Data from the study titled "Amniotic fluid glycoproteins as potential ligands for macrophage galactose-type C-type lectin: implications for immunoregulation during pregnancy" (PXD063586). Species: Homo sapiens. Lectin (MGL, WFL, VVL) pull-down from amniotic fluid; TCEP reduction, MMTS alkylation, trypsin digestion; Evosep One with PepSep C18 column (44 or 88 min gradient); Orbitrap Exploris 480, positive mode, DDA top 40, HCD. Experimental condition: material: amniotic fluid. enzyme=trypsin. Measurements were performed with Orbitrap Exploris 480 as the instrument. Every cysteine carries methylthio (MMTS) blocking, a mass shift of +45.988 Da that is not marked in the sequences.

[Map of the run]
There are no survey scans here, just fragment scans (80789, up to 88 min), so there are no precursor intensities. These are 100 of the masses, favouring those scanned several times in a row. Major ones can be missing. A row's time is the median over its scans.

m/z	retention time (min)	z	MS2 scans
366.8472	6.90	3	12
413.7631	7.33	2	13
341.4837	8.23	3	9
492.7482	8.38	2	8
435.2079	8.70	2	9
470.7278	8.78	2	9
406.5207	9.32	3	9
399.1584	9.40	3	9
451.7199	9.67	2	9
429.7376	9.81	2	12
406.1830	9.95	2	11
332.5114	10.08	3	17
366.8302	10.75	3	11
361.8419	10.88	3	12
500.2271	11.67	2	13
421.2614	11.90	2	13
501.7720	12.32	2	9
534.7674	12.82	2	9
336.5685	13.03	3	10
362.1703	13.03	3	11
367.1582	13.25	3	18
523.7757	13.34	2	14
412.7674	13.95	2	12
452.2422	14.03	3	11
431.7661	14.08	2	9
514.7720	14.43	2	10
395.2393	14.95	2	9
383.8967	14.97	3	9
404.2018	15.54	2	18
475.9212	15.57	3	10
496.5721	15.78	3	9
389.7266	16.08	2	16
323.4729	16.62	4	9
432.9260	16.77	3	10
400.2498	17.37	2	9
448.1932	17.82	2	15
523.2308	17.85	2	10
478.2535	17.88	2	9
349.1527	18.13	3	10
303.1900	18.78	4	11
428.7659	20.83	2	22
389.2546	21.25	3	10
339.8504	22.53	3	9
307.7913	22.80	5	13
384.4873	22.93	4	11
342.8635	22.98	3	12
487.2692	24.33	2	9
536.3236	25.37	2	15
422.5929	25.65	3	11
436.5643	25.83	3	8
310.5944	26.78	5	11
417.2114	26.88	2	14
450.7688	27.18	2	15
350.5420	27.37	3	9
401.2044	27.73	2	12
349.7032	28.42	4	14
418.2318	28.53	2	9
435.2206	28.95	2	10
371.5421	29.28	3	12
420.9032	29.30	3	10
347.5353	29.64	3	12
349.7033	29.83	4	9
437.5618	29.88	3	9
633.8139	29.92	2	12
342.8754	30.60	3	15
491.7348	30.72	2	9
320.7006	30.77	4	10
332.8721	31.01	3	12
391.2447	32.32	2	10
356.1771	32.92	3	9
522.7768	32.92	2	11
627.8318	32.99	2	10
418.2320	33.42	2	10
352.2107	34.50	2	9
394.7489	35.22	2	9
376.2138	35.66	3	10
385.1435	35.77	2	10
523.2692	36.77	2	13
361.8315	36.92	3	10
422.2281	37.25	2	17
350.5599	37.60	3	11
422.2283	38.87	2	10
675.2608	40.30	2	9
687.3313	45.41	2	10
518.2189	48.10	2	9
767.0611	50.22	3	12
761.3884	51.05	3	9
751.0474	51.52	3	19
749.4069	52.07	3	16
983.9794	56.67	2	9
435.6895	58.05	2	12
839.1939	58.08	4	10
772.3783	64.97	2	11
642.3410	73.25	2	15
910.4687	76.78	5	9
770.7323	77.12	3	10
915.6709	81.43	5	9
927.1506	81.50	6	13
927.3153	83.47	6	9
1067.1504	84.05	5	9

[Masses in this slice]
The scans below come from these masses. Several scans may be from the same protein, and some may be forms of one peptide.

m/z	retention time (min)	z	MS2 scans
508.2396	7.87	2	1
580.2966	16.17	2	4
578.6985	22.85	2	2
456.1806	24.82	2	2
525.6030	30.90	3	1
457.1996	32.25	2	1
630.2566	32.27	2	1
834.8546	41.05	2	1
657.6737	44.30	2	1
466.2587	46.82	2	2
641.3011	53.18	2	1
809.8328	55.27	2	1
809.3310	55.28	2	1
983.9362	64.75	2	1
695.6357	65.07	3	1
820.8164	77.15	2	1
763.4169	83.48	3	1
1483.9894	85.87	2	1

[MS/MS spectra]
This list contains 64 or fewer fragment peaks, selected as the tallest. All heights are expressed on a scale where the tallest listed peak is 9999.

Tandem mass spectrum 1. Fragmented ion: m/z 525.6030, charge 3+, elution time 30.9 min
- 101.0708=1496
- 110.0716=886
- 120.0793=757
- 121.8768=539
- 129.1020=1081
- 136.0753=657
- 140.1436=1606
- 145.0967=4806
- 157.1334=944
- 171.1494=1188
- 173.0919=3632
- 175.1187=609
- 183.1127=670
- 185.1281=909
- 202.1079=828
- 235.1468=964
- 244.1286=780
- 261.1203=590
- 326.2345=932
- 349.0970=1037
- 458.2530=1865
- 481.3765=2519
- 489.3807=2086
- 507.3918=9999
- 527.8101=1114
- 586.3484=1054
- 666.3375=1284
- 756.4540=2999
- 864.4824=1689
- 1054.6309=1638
Fragment ions: a2 at 145.0967, b2 at 173.0919, y6 at 756.4540, y3 at 458.2530, Q immonium at 101.0708, y12^2 at 666.3375, y10^2 at 527.8101, y4 at 586.3484, ACQ internal at 349.0970, b3 at 244.1286, y1 at 175.1187
Peptide matches:
  TAACQAAGVAVKPWR, probability 99%

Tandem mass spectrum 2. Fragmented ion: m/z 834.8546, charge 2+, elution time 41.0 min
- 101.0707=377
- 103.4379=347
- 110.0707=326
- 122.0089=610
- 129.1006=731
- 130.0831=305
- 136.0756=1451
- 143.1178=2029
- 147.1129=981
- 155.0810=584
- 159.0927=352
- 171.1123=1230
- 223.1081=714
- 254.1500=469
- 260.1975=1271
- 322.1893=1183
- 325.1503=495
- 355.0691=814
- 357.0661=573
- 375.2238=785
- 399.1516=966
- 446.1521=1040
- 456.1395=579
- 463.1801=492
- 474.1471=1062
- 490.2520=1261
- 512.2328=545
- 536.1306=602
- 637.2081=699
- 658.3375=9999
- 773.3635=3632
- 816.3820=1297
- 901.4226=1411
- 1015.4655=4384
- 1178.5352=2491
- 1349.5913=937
Fragment ions: y6 at 658.3375, y9 at 1015.4655, y7 at 773.3635, y10 at 1178.5352, a2 at 143.1178, Y immonium at 136.0756, y8 at 901.4226, y2 at 260.1975, y4 at 490.2520, b2 at 171.1123, b5-17 at 474.1471, y1 at 147.1129, DPAD internal at 399.1516, y12 at 1349.5913, y3 at 375.2238, y1-18 at 129.1006, b6-17 at 637.2081, PADDL internal at 512.2328, Q immonium at 101.0707
Peptide matches:
  GLCGNYNQDPADDLK, probability 99%

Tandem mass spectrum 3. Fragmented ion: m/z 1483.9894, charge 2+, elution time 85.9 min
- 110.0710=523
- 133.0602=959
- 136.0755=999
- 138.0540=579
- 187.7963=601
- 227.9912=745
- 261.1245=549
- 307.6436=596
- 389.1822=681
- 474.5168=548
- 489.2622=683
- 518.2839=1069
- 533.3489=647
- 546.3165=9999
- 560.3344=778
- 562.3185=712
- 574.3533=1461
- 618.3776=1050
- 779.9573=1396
Fragment ions: none
Peptide matches: not identified

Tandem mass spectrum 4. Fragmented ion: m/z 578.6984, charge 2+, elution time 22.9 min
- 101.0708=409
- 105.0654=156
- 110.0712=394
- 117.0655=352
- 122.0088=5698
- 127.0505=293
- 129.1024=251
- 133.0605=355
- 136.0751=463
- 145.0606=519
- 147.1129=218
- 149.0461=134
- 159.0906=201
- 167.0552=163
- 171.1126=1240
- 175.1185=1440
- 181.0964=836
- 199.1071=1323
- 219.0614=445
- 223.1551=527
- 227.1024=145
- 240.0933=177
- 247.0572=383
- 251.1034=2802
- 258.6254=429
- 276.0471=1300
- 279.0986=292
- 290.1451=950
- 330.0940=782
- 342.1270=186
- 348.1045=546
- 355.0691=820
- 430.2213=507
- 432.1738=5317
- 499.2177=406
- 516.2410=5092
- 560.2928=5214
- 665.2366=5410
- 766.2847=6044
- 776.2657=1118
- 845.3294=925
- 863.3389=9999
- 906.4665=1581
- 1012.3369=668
Fragment ions: y7 at 863.3389, y6 at 766.2847, y5 at 665.2366, y7^2 at 432.1738, y4 at 516.2410, y1 at 175.1185, PT internal at 199.1071, b3-18 at 276.0471, PT-28 internal at 171.1126, y2 at 290.1451, y7-18 at 845.3294, PT-18 internal at 181.0964, CPT-18 internal at 330.0940, y8 at 1012.3369, CPT internal at 348.1045, b2 at 145.0606, CP-28 internal at 219.0614, y4-17 at 499.2177, CP internal at 247.0572, a2 at 117.0655, b2-18 at 127.0505, PED internal at 342.1270, PE internal at 227.1024
Peptide matches:
  GSCPTCPEDR, probability 99%

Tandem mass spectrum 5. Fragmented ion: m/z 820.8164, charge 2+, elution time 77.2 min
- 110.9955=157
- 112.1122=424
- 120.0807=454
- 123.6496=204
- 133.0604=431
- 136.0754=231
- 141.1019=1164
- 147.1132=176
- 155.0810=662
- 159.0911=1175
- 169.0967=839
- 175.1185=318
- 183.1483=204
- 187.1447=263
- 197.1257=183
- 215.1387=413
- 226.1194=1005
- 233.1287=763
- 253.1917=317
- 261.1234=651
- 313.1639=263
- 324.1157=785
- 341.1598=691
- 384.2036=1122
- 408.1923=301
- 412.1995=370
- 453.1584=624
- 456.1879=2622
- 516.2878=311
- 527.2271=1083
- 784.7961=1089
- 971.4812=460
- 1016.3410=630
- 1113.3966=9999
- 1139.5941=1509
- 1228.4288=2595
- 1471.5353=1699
Fragment ions: y8 at 1113.3966, PGWD internal at 456.1879, y9 at 1228.4288, y11 at 1471.5353, W immonium at 159.0911, a2 at 141.1019, a4 at 384.2036, y12^2 at 784.7961, b5 at 527.2271, b3 at 226.1194, b2 at 169.0967, y2 at 324.1157, PGW internal at 341.1598, PG internal at 155.0810, y7 at 1016.3410, y3 at 453.1584, b4 at 412.1995, y1 at 175.1185
Peptide matches:
  APGWDPLCWDECR selected as M+1, probability 99%

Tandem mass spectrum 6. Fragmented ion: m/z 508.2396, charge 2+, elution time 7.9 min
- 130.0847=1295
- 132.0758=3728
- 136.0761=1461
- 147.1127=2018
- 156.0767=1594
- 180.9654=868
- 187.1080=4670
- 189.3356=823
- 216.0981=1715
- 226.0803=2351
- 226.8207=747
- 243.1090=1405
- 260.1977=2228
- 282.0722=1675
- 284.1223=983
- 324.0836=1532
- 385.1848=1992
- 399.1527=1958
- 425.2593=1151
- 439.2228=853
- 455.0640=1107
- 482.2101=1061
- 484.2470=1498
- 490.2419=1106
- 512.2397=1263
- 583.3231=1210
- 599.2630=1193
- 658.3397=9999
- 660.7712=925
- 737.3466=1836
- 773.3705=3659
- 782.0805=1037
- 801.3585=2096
Against scan 2, the neutral mass is about 653.23 Da lighter. Recurring here: that scan's y1, y2, y6 and y7.
Fragment ions: y6 at 658.3397, y7 at 773.3705, b2-17 at 226.0803, y2 at 260.1977, y1 at 147.1127, DPAD internal at 399.1527, b2 at 243.1090, y1-17 at 130.0847, DPA internal at 284.1223
Peptide matches:
  NQDPADDLK, probability 99%

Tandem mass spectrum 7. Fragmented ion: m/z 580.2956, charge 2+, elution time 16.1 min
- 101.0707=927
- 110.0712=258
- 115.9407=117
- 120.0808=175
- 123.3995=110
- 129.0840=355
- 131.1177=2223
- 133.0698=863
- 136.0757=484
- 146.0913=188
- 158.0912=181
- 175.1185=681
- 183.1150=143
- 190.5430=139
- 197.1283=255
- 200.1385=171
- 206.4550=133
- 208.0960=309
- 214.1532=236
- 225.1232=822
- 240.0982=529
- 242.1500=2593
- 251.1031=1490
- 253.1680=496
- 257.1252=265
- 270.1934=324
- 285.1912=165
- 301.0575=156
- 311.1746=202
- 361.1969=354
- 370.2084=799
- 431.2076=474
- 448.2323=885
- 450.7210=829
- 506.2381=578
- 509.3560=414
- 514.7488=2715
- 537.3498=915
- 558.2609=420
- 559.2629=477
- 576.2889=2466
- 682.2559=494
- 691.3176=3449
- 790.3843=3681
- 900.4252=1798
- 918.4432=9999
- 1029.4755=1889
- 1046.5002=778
Fragment ions: y7 at 918.4432, y6 at 790.3843, y5 at 691.3176, y8-18^2 at 514.7488, b2 at 242.1500, y4 at 576.2889, y8-17 at 1029.4755, y7-18 at 900.4252, Q immonium at 101.0707, y3 at 448.2323, y7-18^2 at 450.7210, b2-17 at 225.1232, b3 at 370.2084, y8 at 1046.5002, y1 at 175.1185, y4-17 at 559.2629, y3-17 at 431.2076, y2 at 361.1969, QQ internal at 257.1252, a2 at 214.1532, y1-17 at 158.0912
Peptide matches:
  IQQVDQSWR, probability 99%

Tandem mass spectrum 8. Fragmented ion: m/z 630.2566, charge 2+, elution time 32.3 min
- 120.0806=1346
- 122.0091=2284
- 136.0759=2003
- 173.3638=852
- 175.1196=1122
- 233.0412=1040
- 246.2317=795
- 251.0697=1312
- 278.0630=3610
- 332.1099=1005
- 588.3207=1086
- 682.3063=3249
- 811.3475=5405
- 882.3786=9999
Fragment ions: y8 at 882.3786, y7 at 811.3475, b3 at 278.0630, y6 at 682.3063, y1 at 175.1196
Peptide matches:
  AGCVAESTAVCR selected as M+1, probability 90%

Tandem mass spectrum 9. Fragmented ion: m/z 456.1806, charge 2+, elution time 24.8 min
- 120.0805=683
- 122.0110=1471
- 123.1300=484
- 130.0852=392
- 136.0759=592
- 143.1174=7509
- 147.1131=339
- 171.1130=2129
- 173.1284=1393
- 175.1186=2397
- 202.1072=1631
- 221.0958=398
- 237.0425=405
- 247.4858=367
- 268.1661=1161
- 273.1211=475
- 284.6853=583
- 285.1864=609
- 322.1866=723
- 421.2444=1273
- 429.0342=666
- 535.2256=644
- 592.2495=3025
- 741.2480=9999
Fragment ions: y6 at 741.2480, a2 at 143.1174, y5 at 592.2495, y1 at 175.1186, b2 at 171.1130, y4 at 535.2256, y2-17 at 273.1211
Peptide matches:
  GLCGNMDR, probability 99%

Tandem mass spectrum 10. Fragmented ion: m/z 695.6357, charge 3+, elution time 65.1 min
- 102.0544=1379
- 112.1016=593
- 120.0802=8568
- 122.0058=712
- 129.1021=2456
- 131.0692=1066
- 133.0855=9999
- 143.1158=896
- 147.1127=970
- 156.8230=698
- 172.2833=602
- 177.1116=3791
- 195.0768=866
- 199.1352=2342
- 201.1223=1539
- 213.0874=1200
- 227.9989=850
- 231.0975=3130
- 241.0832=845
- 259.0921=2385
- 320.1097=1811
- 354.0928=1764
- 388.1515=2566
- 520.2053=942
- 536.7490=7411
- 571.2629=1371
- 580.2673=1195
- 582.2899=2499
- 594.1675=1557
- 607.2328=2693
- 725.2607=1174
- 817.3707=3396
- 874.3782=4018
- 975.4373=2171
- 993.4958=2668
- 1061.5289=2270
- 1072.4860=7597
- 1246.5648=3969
Fragment ions: F immonium at 120.0802, y10 at 1072.4860, y10^2 at 536.7490, y8 at 874.3782, y12 at 1246.5648, y7 at 817.3707, a2 at 231.0975, y5 at 607.2328, b3-18 at 388.1515, y1-18 at 129.1021, b2 at 259.0921, y9 at 975.4373, CGL internal at 320.1097, FCG internal at 354.0928, b5-18 at 594.1675, LS internal at 201.1223, a1 at 102.0544, y11-18^2 at 571.2629, y11^2 at 580.2673, b6 at 725.2607, y1 at 147.1127, y4 at 520.2053, b2-18 at 241.0832
Peptide matches:
  EEFCGLLSSPTGPLSSCHK selected as M+1, probability 99%

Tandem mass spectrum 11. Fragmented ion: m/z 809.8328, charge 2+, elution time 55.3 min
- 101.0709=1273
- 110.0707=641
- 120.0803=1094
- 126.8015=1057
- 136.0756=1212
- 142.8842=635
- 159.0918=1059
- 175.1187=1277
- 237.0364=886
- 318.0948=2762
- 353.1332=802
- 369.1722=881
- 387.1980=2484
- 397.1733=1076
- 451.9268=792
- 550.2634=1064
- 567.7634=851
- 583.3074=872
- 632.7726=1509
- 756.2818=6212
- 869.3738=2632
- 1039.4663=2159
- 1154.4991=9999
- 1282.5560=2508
Fragment ions: y10 at 1154.4991, y6 at 756.2818, b3-18 at 318.0948, y7 at 869.3738, y11 at 1282.5560, y3 at 387.1980, y9 at 1039.4663, y11-18^2 at 632.7726, y1 at 175.1187, Q immonium at 101.0709, Y immonium at 136.0756, y4 at 550.2634, b2 at 237.0364
Peptide matches:
  CSVQN[Deamidated]GLLGCYPDR selected as M+1, probability 90%

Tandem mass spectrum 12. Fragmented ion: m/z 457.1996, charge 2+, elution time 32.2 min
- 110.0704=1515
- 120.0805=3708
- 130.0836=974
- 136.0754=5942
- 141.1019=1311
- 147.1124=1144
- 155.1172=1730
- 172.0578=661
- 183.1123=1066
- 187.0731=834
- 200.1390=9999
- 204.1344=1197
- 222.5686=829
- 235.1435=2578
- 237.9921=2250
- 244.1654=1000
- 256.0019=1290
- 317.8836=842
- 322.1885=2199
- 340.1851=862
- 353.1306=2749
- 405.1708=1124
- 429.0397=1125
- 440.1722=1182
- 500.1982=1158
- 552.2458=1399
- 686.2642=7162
Fragment ions: a2 at 200.1390, y6 at 686.2642, F immonium at 120.0805, y3 at 353.1306, y2 at 204.1344, y4 at 500.1982, y1 at 147.1124, GE internal at 187.0731
Peptide matches:
  NIGEFCGK, probability 99%

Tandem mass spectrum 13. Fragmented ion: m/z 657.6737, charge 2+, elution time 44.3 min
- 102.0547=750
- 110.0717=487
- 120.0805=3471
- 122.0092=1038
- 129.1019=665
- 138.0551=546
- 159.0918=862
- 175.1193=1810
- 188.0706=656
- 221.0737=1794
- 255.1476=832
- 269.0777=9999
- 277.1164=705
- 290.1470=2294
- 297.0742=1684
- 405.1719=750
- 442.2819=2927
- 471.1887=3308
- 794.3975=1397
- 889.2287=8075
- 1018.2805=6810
Fragment ions: a2 at 269.0777, y7 at 889.2287, y8 at 1018.2805, F immonium at 120.0805, y2 at 290.1470, y1 at 175.1193, b2 at 297.0742, a1 at 122.0092, E immonium at 102.0547, y3 at 405.1719, FE internal at 277.1164
Peptide matches:
  CFEGCECDDR, probability 99%

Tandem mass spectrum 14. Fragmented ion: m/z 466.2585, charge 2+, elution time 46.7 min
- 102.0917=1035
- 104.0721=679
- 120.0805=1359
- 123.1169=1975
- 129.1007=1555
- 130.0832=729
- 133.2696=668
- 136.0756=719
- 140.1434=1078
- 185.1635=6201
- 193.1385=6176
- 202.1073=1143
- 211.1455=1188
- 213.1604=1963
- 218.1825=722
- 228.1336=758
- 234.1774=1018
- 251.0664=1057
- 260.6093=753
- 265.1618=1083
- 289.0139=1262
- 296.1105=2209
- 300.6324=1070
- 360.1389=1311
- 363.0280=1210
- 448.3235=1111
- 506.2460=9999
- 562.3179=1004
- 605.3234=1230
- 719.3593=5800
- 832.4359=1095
Fragment ions: y4 at 506.2460, a2 at 185.1635, y6 at 719.3593, y2 at 296.1105, b2 at 213.1604, PLC internal at 360.1389, y5 at 605.3234, PL internal at 211.1455, y7 at 832.4359, LN internal at 228.1336
Peptide matches:
  VLNVPLCK, probability 99%

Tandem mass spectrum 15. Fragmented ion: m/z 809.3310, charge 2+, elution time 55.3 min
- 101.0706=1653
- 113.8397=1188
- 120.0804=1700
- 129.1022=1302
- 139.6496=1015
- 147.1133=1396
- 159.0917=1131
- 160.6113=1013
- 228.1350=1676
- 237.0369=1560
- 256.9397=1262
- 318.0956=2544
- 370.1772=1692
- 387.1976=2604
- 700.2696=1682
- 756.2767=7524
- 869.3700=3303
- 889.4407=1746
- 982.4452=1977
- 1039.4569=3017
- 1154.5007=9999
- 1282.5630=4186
Fragment ions: y10 at 1154.5007, y6 at 756.2767, y11 at 1282.5630, y7 at 869.3700, y9 at 1039.4569, y3 at 387.1976, b3-18 at 318.0956, y8 at 982.4452, y3-17 at 370.1772, VQ internal at 228.1350, Q immonium at 101.0706, b2 at 237.0369
Peptide matches:
  CSVQN[Deamidated]GLLGCYPDR, probability 90%

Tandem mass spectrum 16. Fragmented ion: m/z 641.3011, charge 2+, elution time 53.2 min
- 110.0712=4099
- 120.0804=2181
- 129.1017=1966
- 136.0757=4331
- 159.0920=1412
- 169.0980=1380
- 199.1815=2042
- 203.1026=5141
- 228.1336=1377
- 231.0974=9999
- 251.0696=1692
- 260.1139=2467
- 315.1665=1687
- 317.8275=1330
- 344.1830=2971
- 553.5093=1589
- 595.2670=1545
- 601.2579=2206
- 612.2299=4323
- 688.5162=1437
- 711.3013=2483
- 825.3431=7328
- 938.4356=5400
Fragment ions: b2 at 231.0974, y7 at 825.3431, y8 at 938.4356, a2 at 203.1026, y5 at 612.2299, b3 at 344.1830, y6 at 711.3013, y1-18 at 129.1017, y3-17 at 315.1665, LN internal at 228.1336
Peptide matches:
  TELLNVCMNAK, probability 99%

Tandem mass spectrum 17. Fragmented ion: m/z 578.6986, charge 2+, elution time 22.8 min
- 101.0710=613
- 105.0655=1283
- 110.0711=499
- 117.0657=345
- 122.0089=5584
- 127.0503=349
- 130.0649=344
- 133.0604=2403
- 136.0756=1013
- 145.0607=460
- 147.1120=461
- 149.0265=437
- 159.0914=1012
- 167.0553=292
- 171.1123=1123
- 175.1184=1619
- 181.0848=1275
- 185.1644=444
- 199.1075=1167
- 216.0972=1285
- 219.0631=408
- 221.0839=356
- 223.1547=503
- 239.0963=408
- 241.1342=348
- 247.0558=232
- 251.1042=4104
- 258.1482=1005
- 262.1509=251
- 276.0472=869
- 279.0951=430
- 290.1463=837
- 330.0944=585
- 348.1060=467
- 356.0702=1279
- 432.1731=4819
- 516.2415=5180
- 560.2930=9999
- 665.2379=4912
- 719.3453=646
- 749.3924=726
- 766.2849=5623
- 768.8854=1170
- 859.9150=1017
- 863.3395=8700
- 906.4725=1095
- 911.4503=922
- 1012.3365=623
The same precursor as scan 4 and at about the same time. Shared peaks include scan 4's y1, y2, y4, y5, y6, y7, y7^2 and y8.
Fragment ions: y7 at 863.3395, y6 at 766.2849, y4 at 516.2415, y5 at 665.2379, y7^2 at 432.1731, y1 at 175.1184, PT internal at 199.1075, PT-28 internal at 171.1123, b3-18 at 276.0472, y2 at 290.1463, y8 at 1012.3365, CPT-18 internal at 330.0944, CPT internal at 348.1060, b2 at 145.0607, CP-28 internal at 219.0631, b2-18 at 127.0503, a2 at 117.0657, CP internal at 247.0558
Peptide matches:
  GSCPTCPEDR, probability 99%

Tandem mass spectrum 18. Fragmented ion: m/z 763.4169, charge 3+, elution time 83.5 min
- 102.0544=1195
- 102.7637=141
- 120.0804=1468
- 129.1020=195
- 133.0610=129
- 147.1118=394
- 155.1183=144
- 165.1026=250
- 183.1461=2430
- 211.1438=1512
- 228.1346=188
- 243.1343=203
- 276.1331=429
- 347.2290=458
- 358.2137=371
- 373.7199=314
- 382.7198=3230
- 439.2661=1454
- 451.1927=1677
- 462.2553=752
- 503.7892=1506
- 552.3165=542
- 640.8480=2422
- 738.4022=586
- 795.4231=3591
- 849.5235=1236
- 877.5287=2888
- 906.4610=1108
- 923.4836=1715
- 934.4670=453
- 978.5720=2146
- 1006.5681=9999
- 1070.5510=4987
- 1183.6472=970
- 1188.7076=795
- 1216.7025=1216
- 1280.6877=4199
Fragment ions: none
Peptide matches: no reliable match

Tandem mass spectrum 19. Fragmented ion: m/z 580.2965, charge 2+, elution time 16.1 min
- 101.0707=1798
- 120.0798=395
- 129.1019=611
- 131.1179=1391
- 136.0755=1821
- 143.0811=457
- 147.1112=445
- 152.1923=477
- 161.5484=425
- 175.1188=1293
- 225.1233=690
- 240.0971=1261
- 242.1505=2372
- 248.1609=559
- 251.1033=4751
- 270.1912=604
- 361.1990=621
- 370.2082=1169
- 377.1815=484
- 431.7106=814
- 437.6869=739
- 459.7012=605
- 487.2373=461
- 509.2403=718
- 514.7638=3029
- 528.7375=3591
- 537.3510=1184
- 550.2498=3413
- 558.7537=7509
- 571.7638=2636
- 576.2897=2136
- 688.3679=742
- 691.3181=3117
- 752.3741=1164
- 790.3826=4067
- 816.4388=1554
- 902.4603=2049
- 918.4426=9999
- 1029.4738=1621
Same precursor as scan 7 and at about the same time. Shared peaks include scan 7's b2, b3, y1, y2, y4, y5, y6 and y7.
Fragment ions: y7 at 918.4426, y6 at 790.3826, y5 at 691.3181, b2 at 242.1505, y4 at 576.2897, Q immonium at 101.0707, y8-17 at 1029.4738, y1 at 175.1188, b3 at 370.2082, b2-17 at 225.1233, y2 at 361.1990
Peptide matches:
  IQQVDQSWR, probability 99%

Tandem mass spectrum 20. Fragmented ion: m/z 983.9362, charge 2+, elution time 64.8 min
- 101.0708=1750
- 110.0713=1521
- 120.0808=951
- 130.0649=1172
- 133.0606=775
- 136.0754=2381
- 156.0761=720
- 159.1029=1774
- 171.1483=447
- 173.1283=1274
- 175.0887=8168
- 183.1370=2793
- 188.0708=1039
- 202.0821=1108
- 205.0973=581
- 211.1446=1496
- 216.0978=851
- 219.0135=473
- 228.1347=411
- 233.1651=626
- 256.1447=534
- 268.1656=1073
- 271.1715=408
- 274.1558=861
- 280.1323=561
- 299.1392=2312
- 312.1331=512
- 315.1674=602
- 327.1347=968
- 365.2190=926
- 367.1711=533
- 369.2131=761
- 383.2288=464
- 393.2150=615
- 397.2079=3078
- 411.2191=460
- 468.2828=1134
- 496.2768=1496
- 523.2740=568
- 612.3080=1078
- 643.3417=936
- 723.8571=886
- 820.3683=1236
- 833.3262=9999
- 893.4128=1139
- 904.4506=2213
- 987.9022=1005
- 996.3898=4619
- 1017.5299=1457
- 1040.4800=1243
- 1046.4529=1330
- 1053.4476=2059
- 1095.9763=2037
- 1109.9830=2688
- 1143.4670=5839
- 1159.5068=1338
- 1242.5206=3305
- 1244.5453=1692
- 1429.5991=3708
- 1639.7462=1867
Fragment ions: y7 at 833.3262, y9 at 1143.4670, y8 at 996.3898, y10 at 1242.5206, PLGE internal at 397.2079, Y immonium at 136.0754, a2 at 299.1392, PLGEV internal at 496.2768, PLG internal at 268.1656, b2 at 327.1347, F immonium at 120.0808, PLGEVF internal at 643.3417
Peptide matches:
  YYPLGEVFYPGPECER selected as M+2, probability 90%

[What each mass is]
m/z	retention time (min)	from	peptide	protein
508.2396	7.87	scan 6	NQDPADDLK	FCGBP
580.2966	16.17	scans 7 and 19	IQQVDQSWR	FOLR1
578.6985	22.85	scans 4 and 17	GSCPTCPEDR	FCGBP
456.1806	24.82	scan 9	GLCGNMDR	FCGBP
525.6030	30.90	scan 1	TAACQAAGVAVKPWR	FCGBP
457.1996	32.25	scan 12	NIGEFCGK	C1R
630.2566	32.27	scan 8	AGCVAESTAVCR selected as M+1	FCGBP
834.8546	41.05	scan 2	GLCGNYNQDPADDLK	FCGBP
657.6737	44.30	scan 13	CFEGCECDDR	FCGBP
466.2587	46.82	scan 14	VLNVPLCK	FOLR1
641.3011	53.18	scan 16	TELLNVCMNAK	FOLR1
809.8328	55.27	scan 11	CSVQN[Deamidated]GLLGCYPDR selected as M+1	FCGBP
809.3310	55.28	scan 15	CSVQN[Deamidated]GLLGCYPDR	FCGBP
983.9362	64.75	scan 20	YYPLGEVFYPGPECER selected as M+2	FCGBP
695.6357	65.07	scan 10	EEFCGLLSSPTGPLSSCHK selected as M+1	FCGBP
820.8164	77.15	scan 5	APGWDPLCWDECR selected as M+1	FCGBP
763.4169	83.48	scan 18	not assigned	-
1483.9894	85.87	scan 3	not assigned	-

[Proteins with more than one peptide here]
- Scans 1, 2, 4, 5, 6, 8, 9, 10, 11, 13, 15, 17 and 20: 11 peptides of IgGFc-binding protein (FCGBP, Q9Y6R7). These scans cover residues 462-473, 847-860, 1458-1476, 1813-1820, 1846-1868, 2209-2223, 4800-4815, 5098-5112 and 5151-5160 of its 5405 residues.
- Scans 7, 14, 16 and 19: 3 peptides of Folate receptor alpha (FOLR1, P15328). These scans cover residues 31-41, 117-125 and 129-136 of its 257 residues.